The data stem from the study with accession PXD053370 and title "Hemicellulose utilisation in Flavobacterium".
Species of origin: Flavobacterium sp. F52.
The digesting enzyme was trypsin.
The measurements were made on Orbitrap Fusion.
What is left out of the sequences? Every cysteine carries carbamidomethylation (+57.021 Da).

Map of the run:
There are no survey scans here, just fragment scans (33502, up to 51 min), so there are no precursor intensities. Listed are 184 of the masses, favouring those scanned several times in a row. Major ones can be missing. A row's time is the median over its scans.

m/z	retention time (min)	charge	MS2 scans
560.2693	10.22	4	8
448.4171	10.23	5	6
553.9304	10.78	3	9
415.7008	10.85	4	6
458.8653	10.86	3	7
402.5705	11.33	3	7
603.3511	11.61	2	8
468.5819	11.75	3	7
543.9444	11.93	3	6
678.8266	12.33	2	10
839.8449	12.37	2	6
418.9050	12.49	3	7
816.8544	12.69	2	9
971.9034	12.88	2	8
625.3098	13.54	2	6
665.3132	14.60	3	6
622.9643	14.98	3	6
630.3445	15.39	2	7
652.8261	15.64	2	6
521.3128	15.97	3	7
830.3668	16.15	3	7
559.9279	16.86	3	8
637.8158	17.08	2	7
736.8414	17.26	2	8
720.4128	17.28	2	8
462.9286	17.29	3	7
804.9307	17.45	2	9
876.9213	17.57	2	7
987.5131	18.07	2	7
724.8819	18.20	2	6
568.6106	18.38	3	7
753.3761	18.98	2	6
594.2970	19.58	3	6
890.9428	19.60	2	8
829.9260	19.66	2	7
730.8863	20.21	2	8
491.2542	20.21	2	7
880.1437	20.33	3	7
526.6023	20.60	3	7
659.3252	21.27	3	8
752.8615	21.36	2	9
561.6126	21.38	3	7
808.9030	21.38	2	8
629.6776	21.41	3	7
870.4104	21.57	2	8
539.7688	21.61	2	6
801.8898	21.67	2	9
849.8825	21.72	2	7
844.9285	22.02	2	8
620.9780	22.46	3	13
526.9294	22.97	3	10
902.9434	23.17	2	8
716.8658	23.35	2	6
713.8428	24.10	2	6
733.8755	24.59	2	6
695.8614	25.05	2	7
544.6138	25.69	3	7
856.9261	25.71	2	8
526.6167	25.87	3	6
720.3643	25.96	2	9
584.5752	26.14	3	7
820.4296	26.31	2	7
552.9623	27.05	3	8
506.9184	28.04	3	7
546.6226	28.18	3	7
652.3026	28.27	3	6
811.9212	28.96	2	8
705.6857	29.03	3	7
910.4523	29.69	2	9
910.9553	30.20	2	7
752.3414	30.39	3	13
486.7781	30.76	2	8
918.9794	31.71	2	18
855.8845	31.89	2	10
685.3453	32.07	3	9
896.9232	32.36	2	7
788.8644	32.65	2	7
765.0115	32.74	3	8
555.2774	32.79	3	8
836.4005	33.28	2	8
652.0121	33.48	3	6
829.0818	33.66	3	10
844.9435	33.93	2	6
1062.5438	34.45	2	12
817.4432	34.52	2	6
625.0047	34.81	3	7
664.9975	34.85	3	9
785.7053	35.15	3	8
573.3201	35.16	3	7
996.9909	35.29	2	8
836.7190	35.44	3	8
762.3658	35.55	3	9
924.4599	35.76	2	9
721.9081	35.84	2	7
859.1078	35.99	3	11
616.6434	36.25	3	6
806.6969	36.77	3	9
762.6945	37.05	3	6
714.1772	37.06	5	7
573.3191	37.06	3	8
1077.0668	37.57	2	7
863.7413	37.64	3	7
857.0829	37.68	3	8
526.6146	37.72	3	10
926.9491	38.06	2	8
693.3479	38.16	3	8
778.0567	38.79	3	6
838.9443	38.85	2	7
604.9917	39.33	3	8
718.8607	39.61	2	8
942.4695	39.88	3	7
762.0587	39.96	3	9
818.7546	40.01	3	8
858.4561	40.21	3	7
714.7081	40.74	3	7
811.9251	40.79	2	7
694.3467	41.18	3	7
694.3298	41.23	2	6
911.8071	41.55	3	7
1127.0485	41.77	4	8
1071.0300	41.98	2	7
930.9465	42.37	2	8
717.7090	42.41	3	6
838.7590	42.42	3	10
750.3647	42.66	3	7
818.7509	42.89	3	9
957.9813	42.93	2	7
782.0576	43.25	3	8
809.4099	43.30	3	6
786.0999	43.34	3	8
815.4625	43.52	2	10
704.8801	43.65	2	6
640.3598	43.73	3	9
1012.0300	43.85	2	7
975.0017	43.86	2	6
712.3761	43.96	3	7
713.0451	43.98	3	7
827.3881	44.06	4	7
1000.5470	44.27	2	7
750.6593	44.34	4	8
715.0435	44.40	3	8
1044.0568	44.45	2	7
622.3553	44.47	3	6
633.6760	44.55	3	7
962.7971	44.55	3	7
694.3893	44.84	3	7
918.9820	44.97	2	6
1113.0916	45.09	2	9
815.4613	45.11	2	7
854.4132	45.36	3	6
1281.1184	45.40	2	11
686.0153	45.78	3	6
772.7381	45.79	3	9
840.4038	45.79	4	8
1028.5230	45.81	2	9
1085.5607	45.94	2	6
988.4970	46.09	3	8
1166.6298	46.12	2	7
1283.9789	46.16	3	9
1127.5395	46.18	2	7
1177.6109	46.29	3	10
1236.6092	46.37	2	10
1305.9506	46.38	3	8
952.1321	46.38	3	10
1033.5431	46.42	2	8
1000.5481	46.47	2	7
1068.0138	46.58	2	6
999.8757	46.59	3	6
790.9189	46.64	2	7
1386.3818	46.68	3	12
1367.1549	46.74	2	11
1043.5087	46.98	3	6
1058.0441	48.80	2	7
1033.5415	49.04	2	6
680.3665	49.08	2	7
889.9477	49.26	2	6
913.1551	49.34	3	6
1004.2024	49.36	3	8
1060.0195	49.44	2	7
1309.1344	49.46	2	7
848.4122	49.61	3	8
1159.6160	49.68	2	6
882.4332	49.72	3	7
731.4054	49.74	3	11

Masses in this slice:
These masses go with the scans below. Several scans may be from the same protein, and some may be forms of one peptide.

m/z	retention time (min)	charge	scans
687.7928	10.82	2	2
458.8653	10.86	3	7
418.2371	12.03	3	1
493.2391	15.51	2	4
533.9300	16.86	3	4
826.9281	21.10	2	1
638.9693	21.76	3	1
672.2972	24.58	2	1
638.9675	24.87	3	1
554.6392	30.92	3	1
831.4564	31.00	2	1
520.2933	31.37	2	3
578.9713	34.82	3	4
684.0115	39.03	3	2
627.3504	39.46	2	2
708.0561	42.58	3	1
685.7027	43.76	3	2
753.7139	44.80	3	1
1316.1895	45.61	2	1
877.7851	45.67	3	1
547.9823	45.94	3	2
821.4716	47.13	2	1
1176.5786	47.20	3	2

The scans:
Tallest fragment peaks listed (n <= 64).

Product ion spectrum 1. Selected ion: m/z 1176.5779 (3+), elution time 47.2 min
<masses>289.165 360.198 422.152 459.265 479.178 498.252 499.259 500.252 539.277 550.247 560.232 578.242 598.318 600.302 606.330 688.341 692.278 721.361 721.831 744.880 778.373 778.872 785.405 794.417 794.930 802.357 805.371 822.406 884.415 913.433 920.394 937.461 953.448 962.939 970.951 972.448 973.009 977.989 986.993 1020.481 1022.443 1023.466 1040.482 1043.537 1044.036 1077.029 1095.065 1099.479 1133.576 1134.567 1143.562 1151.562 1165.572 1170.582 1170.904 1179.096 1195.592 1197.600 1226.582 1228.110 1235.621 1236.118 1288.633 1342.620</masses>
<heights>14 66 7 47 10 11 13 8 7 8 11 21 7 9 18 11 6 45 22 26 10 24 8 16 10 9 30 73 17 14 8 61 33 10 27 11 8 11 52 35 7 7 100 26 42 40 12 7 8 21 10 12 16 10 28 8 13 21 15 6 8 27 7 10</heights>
Matched peaks:
mz,ion
289.165,y2 +NR
360.198,y3 +A
459.265,y4 +V
606.330,y5 +F
721.361,y6 +D
822.406,y7 +T
953.448,y8 +M
1040.482,y9 +S
1226.582,y11 +SV
721.831,y13++ +TD
778.373,y14++ +I
913.433,y17++ +NGV
970.951,y18++ +D
1020.481,y19++ +V
1077.029,y20++ +L
1133.576,y21++ +L
1197.600,y22++ +Q
422.152,b3 +EYE
479.178,b4 +G
578.242,b5 +V
692.278,b6 +N
805.371,b7 +L
920.394,b8 +D
1023.466,y9-NH3
560.232,b5-H2O
550.247,a5
1170.582,prec-H2O+++
1170.904,prec-NH3+++
Possible identities:
1. EYEGVNLDTLQLLVDNGVITDSVSMTDFVANR (prob. 99%)

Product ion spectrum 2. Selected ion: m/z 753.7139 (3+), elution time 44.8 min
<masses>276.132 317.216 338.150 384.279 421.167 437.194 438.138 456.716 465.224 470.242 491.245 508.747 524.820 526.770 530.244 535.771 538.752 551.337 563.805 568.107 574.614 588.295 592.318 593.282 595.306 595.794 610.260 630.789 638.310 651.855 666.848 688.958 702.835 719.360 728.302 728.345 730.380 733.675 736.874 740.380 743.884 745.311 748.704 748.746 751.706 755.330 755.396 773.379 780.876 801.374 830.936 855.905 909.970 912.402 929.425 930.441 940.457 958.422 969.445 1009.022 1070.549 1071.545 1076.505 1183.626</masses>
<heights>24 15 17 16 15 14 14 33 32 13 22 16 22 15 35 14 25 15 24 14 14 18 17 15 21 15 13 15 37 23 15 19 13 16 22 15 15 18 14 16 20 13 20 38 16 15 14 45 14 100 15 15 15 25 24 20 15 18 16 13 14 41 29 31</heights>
Matched peaks:
mz,ion
491.245,y4
638.310,y5 +F
801.374,y6 +Y
929.425,y7 +Q
465.224,y7++
1076.505,y8 +F
538.752,y8++
595.306,y9++ +L
743.884,y12++ +PSI
773.379,b6
1070.549,b9 +PSI
535.771,b9++
1183.626,b10 +L
592.318,b10++
912.402,y7-NH3
456.716,y7-NH3++
530.244,y8-NH3++
940.457,b8-NH3
526.770,b9-H2O++
276.132,FQ internal
Possible identities:
1. DKITWEPSILFQYFDQTK (prob. 90%)

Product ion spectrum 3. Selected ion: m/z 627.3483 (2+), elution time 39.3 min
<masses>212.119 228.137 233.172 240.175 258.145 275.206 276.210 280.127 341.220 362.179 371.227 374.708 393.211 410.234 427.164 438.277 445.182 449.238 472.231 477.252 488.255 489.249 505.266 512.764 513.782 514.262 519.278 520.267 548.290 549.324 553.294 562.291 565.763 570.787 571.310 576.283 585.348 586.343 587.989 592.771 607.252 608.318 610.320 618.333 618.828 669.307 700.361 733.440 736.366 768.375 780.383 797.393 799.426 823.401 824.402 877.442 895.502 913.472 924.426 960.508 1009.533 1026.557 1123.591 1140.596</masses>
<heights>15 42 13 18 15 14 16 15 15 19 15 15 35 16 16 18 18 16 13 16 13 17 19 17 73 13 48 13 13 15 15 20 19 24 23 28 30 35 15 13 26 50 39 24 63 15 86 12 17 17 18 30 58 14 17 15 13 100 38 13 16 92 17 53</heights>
Matched peaks:
mz,ion
275.206,y2 +KK
438.277,y3 +Y
585.348,y4 +F
700.361,y5 +D
799.426,y6 +V
913.472,y7 +N
1026.557,y8 +L
513.782,y8++
1140.596,y9 +N
228.137,b2 +LN
341.220,b3 +L
1009.533,y8-NH3
505.266,y8-NH3++
1123.591,y9-NH3
562.291,y9-NH3++
618.333,prec-H2O++
618.828,prec-NH3++
Possible identities:
1. LNLNVDFYKK (prob. 99%)

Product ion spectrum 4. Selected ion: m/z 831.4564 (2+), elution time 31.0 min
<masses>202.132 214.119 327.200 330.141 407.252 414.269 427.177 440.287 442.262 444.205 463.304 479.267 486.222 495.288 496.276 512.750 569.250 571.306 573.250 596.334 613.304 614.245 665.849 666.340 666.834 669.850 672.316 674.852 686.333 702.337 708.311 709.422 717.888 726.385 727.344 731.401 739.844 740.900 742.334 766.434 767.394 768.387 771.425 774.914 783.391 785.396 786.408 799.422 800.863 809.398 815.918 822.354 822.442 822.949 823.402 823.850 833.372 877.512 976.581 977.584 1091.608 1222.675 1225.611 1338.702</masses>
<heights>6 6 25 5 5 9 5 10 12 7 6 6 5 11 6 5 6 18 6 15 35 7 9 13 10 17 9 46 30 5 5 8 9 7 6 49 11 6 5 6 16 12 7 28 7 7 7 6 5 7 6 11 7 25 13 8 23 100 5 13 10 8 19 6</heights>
Matched peaks:
mz,ion
495.288,y4
596.334,y5 +T
709.422,y6 +I
877.512,y8 +PA
976.581,y9 +V
1091.608,y10 +D
674.852,y12++ +QE
731.401,y13++ +I
774.914,y14++ +S
442.262,b4
571.306,b5 +E
686.333,b6 +D
785.396,b7 +V
665.849,y12-H2O++
666.340,y12-NH3++
767.394,b7-H2O
768.387,b7-NH3
414.269,a4
822.442,prec-H2O++
822.949,prec-NH3++
Possible identities:
1. LSIQEDVPAITGYKK (prob. 99%)

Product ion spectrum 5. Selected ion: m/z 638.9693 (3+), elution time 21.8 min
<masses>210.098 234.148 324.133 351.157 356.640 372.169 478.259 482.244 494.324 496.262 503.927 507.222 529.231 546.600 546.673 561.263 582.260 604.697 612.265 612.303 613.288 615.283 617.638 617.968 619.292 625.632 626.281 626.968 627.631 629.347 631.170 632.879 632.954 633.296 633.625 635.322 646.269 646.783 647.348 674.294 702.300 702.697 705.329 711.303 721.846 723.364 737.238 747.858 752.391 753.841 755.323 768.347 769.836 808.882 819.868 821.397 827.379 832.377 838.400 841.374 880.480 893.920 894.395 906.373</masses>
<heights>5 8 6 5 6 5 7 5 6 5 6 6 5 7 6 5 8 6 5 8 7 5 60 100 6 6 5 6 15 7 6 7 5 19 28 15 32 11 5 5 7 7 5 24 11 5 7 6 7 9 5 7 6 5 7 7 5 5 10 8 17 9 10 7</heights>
Matched peaks:
mz,ion
234.148,y2 +SK
752.391,y6
880.480,y7 +K
635.322,y10++ +M(ox)LE
646.269,b5
906.373,b7 +M(ox)L
582.260,b9++ +EK
646.783,b10++ +E
711.303,b11++ +E
841.374,b13++ +IF
496.262,y8-H2O++
702.300,b11-H2O++
832.377,b13-H2O++
617.638,prec-CH4SO+++
632.954,prec-H2O+++
633.296,prec-NH3+++
617.968,prec-CH4SO+++ isotope
Possible identities:
1. MRENDM(ox)LEKEEIFSK (prob. 99%)

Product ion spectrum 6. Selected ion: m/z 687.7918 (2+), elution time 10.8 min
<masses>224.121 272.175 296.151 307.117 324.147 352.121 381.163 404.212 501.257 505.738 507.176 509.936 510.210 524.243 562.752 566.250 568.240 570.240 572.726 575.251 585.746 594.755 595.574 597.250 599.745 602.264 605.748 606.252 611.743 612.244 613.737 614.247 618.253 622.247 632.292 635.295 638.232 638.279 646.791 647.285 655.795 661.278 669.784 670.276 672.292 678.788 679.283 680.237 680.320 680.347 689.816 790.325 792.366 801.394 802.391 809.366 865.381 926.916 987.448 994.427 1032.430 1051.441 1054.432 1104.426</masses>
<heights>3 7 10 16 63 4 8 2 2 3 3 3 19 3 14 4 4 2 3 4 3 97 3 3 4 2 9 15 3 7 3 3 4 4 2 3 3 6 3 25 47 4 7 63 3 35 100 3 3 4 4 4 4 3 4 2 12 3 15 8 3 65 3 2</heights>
Matched peaks:
mz,ion
272.175,y2 +PR
865.381,y8
994.427,y9 +E
1051.441,y10 +G
594.755,y11++ +H
324.147,b2 +WH
381.163,b3 +G
510.210,b4 +E
987.448,y10-CH4SO
585.746,y11-H2O++
296.151,a2
655.795,prec-CH4SO++
678.788,prec-H2O++
679.283,prec-NH3++
Possible identities:
1. WHGEGSSNTM(ox)PR (prob. 90%)

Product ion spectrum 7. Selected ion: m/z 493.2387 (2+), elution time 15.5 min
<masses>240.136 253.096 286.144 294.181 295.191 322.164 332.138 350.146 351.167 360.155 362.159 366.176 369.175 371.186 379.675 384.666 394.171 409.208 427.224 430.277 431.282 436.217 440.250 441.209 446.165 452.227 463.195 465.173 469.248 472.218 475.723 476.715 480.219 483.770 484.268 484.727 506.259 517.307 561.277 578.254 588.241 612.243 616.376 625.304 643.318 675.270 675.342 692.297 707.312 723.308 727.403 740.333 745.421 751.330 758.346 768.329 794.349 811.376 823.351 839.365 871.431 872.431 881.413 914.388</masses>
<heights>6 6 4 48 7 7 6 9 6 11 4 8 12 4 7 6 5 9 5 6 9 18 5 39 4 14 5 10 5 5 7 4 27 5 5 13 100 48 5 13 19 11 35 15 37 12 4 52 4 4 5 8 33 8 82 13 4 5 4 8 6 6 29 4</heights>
Matched peaks:
mz,ion
294.181,y2 +FK
409.208,y3 +D
506.259,y4 +P
643.318,y5 +H
322.164,y5++
758.346,y6 +D
379.675,y6++
871.431,y7 +I
436.217,y7++
480.219,b4
692.297,b6 +PD
839.365,b7 +F
625.304,y5-H2O
740.333,y6-H2O
463.195,b4-NH3
675.270,b6-NH3
452.227,a4
811.376,a7
484.727,prec-NH3++
350.146,DHP internal
360.155,PDF internal
366.176,IDH internal
465.173,DHPD internal
872.431,y7 isotope
Possible identities:
1. NIDHPDFK (prob. 99%)

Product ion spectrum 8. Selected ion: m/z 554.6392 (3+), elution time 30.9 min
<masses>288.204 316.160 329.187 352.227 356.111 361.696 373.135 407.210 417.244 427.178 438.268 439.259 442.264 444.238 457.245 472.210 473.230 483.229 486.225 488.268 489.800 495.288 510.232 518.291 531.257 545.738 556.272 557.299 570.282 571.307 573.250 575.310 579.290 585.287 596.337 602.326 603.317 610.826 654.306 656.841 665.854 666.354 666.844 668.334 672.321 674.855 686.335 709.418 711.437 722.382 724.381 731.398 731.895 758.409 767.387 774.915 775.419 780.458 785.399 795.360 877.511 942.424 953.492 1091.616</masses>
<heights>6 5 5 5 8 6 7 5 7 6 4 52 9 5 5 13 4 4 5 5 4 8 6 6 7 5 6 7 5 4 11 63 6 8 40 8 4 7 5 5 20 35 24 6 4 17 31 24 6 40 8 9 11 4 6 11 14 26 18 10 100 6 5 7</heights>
The same neutral mass as scan 4, at another charge and at about the same time. Shared peaks include that scan's y4, y5, y6, y8, y10, y12++, y13++ and y14++.
Matched peaks:
mz,ion
438.268,y3 +YKK
495.288,y4 +G
596.337,y5 +T
709.418,y6 +I
780.458,y7 +A
877.511,y8 +P
439.259,y8++
1091.616,y10 +DV
610.826,y11++ +E
674.855,y12++ +Q
731.398,y13++ +I
774.915,y14++ +S
442.264,b4
571.307,b5 +E
686.335,b6 +D
785.399,b7 +V
953.492,b9 +PA
758.409,b14++
665.854,y12-H2O++
767.387,b7-H2O
373.135,QED internal
731.895,y13++ isotope
775.419,y14++ isotope
Possible identities:
1. LSIQEDVPAITGYKK (prob. 99%)
Probably co-isolated: DKHEVEGFFGTELR, 3+, precursor 555.27. Ions: y2 288.204, y3 417.244, b4 510.232, y4 518.291, y5 575.310, y6 722.382, b7 795.360, b8 942.424

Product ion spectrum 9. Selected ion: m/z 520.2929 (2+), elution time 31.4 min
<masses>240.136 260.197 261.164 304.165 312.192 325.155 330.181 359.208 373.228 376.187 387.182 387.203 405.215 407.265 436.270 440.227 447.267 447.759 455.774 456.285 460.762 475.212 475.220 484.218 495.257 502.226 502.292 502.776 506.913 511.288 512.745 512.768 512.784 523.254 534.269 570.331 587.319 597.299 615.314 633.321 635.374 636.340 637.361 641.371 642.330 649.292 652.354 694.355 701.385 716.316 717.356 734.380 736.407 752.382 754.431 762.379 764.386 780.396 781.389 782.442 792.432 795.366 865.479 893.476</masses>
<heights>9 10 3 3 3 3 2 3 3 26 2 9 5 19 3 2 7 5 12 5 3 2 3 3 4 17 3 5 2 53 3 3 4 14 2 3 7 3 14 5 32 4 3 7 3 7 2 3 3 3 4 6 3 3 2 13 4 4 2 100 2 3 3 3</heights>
Matched peaks:
mz,ion
260.197,y2 +IK
407.265,y3 +F
635.374,y5 +DI
782.442,y6 +F
455.774,y7++ +K
405.215,b3 +EKF
633.321,b5 +DI
780.396,b6 +F
893.476,b7 +I
447.267,y7-NH3++
240.136,b2-H2O
387.203,b3-H2O
502.226,b4-H2O
615.314,b5-H2O
762.379,b6-H2O
865.479,a7
511.288,prec-H2O++
376.187,FDI internal
523.254,FDIF internal
Possible identities:
1. EKFDIFIK (prob. 99%)

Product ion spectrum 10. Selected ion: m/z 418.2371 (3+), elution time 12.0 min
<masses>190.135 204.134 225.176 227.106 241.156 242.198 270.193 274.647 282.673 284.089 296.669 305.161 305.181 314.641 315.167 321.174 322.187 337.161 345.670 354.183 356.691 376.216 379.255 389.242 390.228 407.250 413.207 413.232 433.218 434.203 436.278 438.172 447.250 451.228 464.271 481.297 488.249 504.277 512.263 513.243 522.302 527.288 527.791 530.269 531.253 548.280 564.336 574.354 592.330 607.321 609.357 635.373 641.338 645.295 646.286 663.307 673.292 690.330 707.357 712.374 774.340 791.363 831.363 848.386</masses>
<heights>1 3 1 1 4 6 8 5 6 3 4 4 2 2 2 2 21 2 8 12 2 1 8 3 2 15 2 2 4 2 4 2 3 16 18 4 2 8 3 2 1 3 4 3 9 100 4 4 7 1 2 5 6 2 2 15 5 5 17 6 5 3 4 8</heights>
Matched peaks:
mz,ion
204.134,y2 +GK
305.181,y3 +T
376.216,y4 +A
447.250,y5 +A
504.277,y6 +G
641.338,y7 +H
321.174,y7++
712.374,y8 +A
356.691,y8++
413.232,y9++ +L
527.288,y11++ +DL
315.167,b3 +AKD
Possible identities:
1. AKDLLAHGAATGK (prob. 90%)
Probably co-isolated: RLHGQDPEFR, 3+, precursor 418.88. Ions: b2 270.193, y2 322.187, b3 407.250, y3 451.228, b4 464.271, y4 548.280, b5 592.330, y5 663.307, b6 707.357, y6 791.363, y7 848.386

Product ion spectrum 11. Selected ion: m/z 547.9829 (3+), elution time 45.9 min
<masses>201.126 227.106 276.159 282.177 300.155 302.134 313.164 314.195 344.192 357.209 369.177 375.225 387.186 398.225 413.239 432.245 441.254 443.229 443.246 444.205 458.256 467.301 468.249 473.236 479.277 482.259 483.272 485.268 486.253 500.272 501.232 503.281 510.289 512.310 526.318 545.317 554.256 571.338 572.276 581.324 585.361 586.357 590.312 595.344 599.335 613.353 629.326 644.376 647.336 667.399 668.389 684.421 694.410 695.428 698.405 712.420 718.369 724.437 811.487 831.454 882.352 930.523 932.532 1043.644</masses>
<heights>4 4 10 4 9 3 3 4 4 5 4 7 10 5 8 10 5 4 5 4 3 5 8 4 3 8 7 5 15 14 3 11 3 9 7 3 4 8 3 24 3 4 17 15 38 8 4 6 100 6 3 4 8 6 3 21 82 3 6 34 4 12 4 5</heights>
Matched peaks:
mz,ion
276.159,y2 +EK
375.225,y3 +V
432.245,y4 +G
503.281,y5 +A
590.312,y6 +S
647.336,y7 +G
718.369,y8 +A
831.454,y9 +L
930.523,y10 +V
486.253,b5
599.335,b6 +L
712.420,b7 +I
811.487,b8 +V
357.209,y3-H2O
485.268,y5-H2O
629.326,y7-H2O
282.177,b3-H2O
468.249,b5-H2O
581.324,b6-H2O
694.410,b7-H2O
458.256,a5
300.155,LAD internal
387.186,SLAD internal
413.239,LADL internal
Possible identities:
1. VSLADLIVLAGSAGVEK (prob. 99%)

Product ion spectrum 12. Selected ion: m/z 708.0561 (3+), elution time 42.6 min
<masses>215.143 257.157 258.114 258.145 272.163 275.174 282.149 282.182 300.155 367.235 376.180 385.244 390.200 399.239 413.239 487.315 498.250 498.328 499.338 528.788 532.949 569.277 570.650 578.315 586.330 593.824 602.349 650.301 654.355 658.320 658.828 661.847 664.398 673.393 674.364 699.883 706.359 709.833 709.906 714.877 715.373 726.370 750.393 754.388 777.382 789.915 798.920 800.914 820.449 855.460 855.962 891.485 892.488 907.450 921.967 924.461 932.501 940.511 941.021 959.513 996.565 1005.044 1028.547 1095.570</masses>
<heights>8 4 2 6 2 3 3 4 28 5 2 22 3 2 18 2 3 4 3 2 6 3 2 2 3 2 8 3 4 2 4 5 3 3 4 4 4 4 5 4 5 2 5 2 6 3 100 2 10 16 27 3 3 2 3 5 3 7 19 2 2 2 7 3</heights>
Matched peaks:
mz,ion
275.174,y2 +QK
390.200,y3 +D
602.349,y5 +VL
673.393,y6 +A
820.449,y7 +F
891.485,y8 +A
1028.547,y9 +H
593.824,y11++ +SA
714.877,y13++ +IE
750.393,y14++ +A
798.920,y15++ +P
855.460,y16++ +I
940.511,y18++ +GI
1005.044,y19++ +E
300.155,b3 +LEG
413.239,b4 +I
258.145,y2-NH3
706.359,y13-NH3++
789.915,y15-H2O++
282.149,b3-H2O
215.143,a2
272.163,a3
385.244,a4
282.182,IPA internal
715.373,y13++ isotope
855.962,y16++ isotope
892.488,y8 isotope
Possible identities:
1. LEGIIPAIESAHAFAVLDQK (prob. 99%)

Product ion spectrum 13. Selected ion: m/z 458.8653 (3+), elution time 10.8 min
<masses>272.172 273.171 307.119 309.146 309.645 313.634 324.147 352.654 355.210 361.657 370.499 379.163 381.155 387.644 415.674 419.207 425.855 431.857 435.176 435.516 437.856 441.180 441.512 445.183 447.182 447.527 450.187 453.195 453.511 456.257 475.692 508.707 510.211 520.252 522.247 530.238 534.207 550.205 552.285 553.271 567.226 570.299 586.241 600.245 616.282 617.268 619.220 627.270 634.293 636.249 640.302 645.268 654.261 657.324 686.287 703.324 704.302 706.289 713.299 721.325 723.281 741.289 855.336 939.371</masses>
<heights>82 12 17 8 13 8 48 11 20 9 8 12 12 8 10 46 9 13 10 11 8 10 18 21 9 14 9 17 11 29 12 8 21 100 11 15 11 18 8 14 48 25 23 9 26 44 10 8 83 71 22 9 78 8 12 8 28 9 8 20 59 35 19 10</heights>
The same neutral mass as scan 6, at another charge and at about the same time. Recurring here: that scan's b2, b4 and y2.
Matched peaks:
mz,ion
272.172,y2 +PR
419.207,y3 +M(ox)
520.252,y4 +T
634.293,y5 +N
721.325,y6 +S
324.147,b2 +WH
510.211,b4 +GE
567.226,b5 +G
654.261,b6 +S
741.289,b7 +S
855.336,b8 +N
355.210,y3-CH4SO
456.257,y4-CH4SO
570.299,y5-CH4SO
616.282,y5-H2O
617.268,y5-NH3
703.324,y6-H2O
704.302,y6-NH3
352.654,y6-NH3++
586.241,y11-NH3++
636.249,b6-H2O
723.281,b7-H2O
939.371,b9-NH3
713.299,a7
453.195,prec-NH3+++
Possible identities:
1. WHGEGSSNTM(ox)PR (prob. 99%)

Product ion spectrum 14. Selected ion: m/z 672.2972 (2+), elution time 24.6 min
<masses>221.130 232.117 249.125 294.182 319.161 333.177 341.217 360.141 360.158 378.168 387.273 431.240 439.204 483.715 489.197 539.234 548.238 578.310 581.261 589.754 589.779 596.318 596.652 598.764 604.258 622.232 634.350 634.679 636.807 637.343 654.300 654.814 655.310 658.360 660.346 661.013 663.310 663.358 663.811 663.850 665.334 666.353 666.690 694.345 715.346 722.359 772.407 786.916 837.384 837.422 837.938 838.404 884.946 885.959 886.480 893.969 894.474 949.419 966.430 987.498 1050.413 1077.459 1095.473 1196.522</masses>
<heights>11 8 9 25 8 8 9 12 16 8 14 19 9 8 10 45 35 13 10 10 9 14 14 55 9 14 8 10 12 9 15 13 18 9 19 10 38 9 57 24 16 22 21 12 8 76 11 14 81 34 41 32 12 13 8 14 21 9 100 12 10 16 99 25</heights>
Matched peaks:
mz,ion
294.182,y2 +FK
431.240,y3 +H
578.310,y4 +F
665.334,y5 +S
333.177,y5++
722.359,y6 +G
837.384,y7 +D
966.430,y8 +E
483.715,y8++
1095.473,y9 +E
548.238,y9++
1196.522,y10 +T
598.764,y10++
249.125,b2 +FT
378.168,b3 +E
622.232,b5 +ED
1050.413,b9
949.419,y8-NH3
1077.459,y9-H2O
539.234,y9-H2O++
589.754,y10-H2O++
360.158,b3-H2O
489.197,b4-H2O
221.130,a2
360.141,TEE internal
Possible identities:
1. FTEEDGSFHFK (prob. 99%)

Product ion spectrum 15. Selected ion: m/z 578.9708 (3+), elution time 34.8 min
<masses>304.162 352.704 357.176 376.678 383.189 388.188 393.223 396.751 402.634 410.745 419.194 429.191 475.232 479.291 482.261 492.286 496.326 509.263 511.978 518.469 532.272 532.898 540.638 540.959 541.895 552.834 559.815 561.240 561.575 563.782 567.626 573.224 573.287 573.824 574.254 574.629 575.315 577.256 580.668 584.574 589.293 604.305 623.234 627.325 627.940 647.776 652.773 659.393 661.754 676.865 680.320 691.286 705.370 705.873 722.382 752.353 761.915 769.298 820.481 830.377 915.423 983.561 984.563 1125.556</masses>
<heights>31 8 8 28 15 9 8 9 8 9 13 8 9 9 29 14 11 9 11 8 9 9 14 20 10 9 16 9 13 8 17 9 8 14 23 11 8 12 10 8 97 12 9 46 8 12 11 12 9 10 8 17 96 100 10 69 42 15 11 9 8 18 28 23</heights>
Matched peaks:
mz,ion
304.162,y2 +ER
419.194,y3 +D
532.272,y4 +L
589.293,y5 +G
752.353,y6 +Y
376.678,y6++
915.423,y7 +Y
1125.556,y9 +PL
627.325,y10++ +K
676.865,y11++ +V
705.370,y12++ +G
761.915,y13++ +I
383.189,b4
482.261,b5 +V
820.481,b8 +KPL
410.745,b8++
983.561,b9 +Y
492.286,b9++
573.824,b10++ +Y
573.287,prec-NH3+++
705.873,y12++ isotope
Possible identities:
1. DPIGVKPLYYGLDER (prob. 99%)

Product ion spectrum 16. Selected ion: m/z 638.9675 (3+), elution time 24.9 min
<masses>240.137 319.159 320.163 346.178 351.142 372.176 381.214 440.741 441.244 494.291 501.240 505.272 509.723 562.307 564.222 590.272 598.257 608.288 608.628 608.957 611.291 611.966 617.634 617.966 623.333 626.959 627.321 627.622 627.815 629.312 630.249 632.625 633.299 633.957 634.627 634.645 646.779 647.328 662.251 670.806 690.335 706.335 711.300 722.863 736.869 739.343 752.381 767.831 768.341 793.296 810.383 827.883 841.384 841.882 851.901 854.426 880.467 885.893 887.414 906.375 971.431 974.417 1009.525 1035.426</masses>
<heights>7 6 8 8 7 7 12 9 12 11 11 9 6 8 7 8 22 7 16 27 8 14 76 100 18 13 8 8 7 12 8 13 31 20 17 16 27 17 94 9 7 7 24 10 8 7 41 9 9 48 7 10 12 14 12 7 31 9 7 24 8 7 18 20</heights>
The same precursor as scan 5, but 3 min later. A modification may sit on another residue here, which would move the fragments between the two sites. Shared peaks include that scan's b7, b10++, b11++, b13++, y6 and y7.
Matched peaks:
mz,ion
381.214,y3 +FSK
494.291,y4 +I
623.333,y5 +E
752.381,y6 +E
880.467,y7 +K
440.741,y7++
1009.525,y8 +E
505.272,y8++
627.321,y10++ +ML
662.251,b5
793.296,b6 +M
906.375,b7 +L
1035.426,b8 +E
646.779,b10++ +KE
711.300,b11++ +E
841.384,b13++ +IF
598.257,b5-CH4SO
617.634,prec-CH4SO+++
633.299,prec-NH3+++
372.176,EEI internal
617.966,prec-CH4SO+++ isotope
841.882,b13++ isotope
Possible identities:
1. M(ox)RENDMLEKEEIFSK (prob. 99%)

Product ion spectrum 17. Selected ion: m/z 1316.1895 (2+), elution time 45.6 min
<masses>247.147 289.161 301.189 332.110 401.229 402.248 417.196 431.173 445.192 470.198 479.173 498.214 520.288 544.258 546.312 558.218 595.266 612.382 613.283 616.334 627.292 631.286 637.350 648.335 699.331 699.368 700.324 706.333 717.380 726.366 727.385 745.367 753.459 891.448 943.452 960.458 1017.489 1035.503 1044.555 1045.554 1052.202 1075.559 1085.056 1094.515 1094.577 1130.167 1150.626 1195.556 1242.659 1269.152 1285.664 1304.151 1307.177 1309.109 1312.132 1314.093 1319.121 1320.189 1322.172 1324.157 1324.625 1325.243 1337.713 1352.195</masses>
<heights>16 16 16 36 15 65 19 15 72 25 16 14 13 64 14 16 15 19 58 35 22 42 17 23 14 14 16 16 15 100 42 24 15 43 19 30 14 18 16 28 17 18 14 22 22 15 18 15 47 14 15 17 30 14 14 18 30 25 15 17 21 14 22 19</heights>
Matched peaks:
mz,ion
289.161,y2 +NR
402.248,y3 +L
616.334,y5 +DV
717.380,y6 +T
1242.659,y11
1044.555,y20++
1150.626,y22++ +IV
332.110,b3 +SDE
445.192,b4 +I
544.258,b5 +V
631.286,b6 +S
891.448,b8 +IF
1035.503,b10 +SG
699.368,y6-H2O
613.283,b6-H2O
726.366,b7-H2O
960.458,b9-H2O
1017.489,b10-H2O
417.196,a4
1307.177,prec-H2O++
Possible identities:
1. SDEIVSIFSGGPSIPVTDLTDVLNR (prob. 90%)

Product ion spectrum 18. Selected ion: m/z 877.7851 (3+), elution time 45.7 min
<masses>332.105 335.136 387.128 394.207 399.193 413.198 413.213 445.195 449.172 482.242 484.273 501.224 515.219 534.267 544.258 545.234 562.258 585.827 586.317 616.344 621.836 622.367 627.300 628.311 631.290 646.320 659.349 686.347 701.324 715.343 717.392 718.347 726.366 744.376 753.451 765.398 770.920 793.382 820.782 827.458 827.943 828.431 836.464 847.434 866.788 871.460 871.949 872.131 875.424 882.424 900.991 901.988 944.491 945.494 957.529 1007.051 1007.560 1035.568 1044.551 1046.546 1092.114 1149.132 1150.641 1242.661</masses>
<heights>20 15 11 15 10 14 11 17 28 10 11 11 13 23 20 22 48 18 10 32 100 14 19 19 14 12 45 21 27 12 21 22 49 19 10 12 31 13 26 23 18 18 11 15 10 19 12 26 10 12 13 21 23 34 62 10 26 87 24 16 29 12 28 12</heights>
Same neutral mass as scan 17, in a different charge state and at about the same time. The peaks in common include scan 17's b4, b5, b6, y5, y6, y11, y20++ and y22++.
Matched peaks:
mz,ion
616.344,y5
717.392,y6 +T
945.494,y8 +DL
1046.546,y9 +T
1242.661,y11 +PV
621.836,y11++
827.458,y16++
944.491,y18++ +FS
1044.551,y20++ +SI
1150.641,y22++ +IV
332.105,b3 +SDE
445.195,b4 +I
544.258,b5 +V
631.290,b6 +S
744.376,b7 +I
726.366,b7-H2O
Possible identities:
1. SDEIVSIFSGGPSIPVTDLTDVLNR (prob. 90%)

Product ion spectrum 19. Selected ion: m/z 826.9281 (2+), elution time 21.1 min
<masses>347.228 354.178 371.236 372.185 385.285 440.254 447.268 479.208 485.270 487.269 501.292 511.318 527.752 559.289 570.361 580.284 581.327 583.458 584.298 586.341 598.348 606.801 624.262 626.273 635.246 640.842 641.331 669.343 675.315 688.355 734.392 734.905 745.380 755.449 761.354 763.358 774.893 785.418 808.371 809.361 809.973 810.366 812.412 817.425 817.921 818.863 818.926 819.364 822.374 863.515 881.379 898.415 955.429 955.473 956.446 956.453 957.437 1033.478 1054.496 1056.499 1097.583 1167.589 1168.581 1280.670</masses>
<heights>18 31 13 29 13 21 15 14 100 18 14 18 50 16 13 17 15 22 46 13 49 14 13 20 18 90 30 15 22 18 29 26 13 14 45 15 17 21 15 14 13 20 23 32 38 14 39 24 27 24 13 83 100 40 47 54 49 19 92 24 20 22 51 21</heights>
Matched peaks:
mz,ion
559.289,y5
761.354,y7 +SD
898.415,y8 +H
955.429,y9 +G
1054.496,y10 +V
527.752,y10++
1167.589,y11 +I
584.298,y11++
1280.670,y12 +L
640.842,y12++
372.185,b4
485.270,b5 +L
598.348,b6 +I
881.379,y8-NH3
354.178,b4-H2O
581.327,b6-NH3
570.361,a6
817.425,prec-H2O++
817.921,prec-NH3++
Possible identities:
1. NASVLIVGHSDNVGNR at M+1 (prob. 90%)

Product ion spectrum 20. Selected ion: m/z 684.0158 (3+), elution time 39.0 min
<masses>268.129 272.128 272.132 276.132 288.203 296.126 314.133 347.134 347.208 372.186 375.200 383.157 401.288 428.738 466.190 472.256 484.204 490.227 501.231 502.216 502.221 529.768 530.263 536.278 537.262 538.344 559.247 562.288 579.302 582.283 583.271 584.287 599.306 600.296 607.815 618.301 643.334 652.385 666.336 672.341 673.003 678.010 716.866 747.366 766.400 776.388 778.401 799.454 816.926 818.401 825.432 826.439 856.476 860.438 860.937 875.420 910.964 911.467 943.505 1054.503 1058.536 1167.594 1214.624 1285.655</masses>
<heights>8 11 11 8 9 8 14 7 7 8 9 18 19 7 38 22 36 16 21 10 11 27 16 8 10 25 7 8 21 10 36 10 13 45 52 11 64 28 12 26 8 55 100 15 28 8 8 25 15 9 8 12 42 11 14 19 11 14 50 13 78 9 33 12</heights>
Matched peaks: none
Possible identities: no peptide assigned

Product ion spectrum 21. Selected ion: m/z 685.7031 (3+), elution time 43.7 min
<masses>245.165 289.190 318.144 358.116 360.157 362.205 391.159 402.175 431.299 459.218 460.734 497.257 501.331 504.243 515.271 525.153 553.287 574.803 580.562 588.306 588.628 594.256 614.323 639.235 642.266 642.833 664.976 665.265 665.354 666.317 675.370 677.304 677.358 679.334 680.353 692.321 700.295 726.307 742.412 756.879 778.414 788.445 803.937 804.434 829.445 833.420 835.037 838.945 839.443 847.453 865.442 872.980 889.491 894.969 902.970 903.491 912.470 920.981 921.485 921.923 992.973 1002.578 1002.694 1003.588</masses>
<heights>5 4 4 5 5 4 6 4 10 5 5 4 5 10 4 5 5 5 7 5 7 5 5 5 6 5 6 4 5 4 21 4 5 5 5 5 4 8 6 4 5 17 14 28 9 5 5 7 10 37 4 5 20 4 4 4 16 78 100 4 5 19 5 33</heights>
Matched peaks:
mz,ion
431.299,y4
675.370,y6 +ED
788.445,y7 +I
889.491,y8 +T
1002.578,y9 +I
803.937,y14++
847.453,y15++ +S
920.981,y16++ +F
614.323,y16+++
362.205,b3 +TIF
838.945,y15-NH3++
912.470,y16-NH3++
679.334,b6-H2O
391.159,FEN internal
504.243,FENI internal
839.443,y15-NH3++ isotope
921.485,y16++ isotope
Possible identities:
1. TIFSTFENIITIEDGVKK (prob. 90%)

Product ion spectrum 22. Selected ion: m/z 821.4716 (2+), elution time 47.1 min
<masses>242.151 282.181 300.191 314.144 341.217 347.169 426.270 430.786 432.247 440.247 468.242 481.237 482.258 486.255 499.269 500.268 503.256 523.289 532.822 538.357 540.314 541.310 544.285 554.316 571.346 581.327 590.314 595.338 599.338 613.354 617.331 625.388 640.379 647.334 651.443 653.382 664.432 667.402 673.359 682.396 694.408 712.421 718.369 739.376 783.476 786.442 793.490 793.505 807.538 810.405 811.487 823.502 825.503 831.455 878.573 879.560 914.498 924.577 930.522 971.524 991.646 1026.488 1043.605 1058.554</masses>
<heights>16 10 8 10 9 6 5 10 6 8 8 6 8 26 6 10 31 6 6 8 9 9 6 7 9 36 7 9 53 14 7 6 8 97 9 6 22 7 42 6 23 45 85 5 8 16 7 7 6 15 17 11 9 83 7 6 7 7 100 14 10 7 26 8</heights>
Same neutral mass as scan 11, in a different charge state. The peaks in common include that scan's b7, b8, y4, y6, y7, y8, y9 and y10.
Matched peaks:
mz,ion
432.247,y4
590.314,y6 +SA
647.334,y7 +G
718.369,y8 +A
831.455,y9 +L
930.522,y10 +V
1043.605,y11 +I
300.191,b3 +VSL
486.255,b5 +AD
599.338,b6 +L
712.421,b7 +I
811.487,b8 +V
924.577,b9 +L
282.181,b3-H2O
468.242,b5-H2O
581.327,b6-H2O
694.408,b7-H2O
571.346,a6
242.151,LAG internal
341.217,VLAG internal
Possible identities:
1. VSLADLIVLAGSAGVEK (prob. 99%)

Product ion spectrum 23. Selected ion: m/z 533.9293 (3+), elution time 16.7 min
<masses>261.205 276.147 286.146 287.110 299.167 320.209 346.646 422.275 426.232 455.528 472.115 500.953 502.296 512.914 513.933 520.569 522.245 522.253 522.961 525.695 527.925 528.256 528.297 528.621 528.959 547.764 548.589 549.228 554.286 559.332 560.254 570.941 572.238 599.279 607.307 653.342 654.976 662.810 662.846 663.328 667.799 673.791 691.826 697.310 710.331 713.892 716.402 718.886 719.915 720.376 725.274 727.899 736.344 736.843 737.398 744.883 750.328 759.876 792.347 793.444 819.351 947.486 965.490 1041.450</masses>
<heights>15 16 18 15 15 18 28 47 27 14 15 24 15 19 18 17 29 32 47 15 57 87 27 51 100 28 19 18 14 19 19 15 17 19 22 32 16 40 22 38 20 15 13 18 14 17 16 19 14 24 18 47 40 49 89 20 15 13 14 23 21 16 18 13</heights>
Matched peaks:
mz,ion
422.275,y3 +FKK
559.332,y4 +H
547.764,y9++
662.810,y11++ +TE
736.344,y12++ +F
750.328,b6
1041.450,b9 +GSF
527.925,prec-H2O+++
528.256,prec-NH3+++
736.843,y12++ isotope
Possible identities:
1. KFTEEDGSFHFKK (prob. 99%)

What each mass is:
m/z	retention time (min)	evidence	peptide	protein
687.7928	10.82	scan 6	WHGEGSSNTM(ox)PR	-
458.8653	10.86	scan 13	WHGEGSSNTM(ox)PR	-
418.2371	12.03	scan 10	AKDLLAHGAATGK	-
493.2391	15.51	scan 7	NIDHPDFK	-
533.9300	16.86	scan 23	KFTEEDGSFHFKK	DNA-binding protein (A0AAC9CWY9)
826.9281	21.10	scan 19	NASVLIVGHSDNVGNR at M+1	-
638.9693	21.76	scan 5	MRENDM(ox)LEKEEIFSK	DNA-binding protein (A0AAC9CWY9)
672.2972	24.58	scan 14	FTEEDGSFHFK	DNA-binding protein (A0AAC9CWY9)
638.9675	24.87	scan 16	M(ox)RENDMLEKEEIFSK	DNA-binding protein (A0AAC9CWY9)
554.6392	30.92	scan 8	LSIQEDVPAITGYKK	-
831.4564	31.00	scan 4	LSIQEDVPAITGYKK	-
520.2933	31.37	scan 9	EKFDIFIK	-
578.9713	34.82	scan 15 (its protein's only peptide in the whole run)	DPIGVKPLYYGLDER	asparagine synthase (glutamine-hydrolyzing) (A0A444VY17) (rests on one peptide)
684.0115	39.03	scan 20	unknown	-
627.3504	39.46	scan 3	LNLNVDFYKK	-
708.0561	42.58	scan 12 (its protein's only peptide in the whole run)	LEGIIPAIESAHAFAVLDQK	trpB (rests on one peptide)
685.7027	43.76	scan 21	TIFSTFENIITIEDGVKK	-
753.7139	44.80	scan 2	DKITWEPSILFQYFDQTK	-
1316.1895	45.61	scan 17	SDEIVSIFSGGPSIPVTDLTDVLNR	-
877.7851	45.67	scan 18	SDEIVSIFSGGPSIPVTDLTDVLNR	-
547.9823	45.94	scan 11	VSLADLIVLAGSAGVEK	-
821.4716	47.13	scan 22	VSLADLIVLAGSAGVEK	-
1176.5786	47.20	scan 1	EYEGVNLDTLQLLVDNGVITDSVSMTDFVANR	-

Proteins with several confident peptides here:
- Scans 5, 14, 16 and 23: 3 peptides of DNA-binding protein (BB050_00445, A0AAC9CWY9, Flavobacterium anhuiense). These scans cover residues 6-20 and 50-62 of its 127 residues.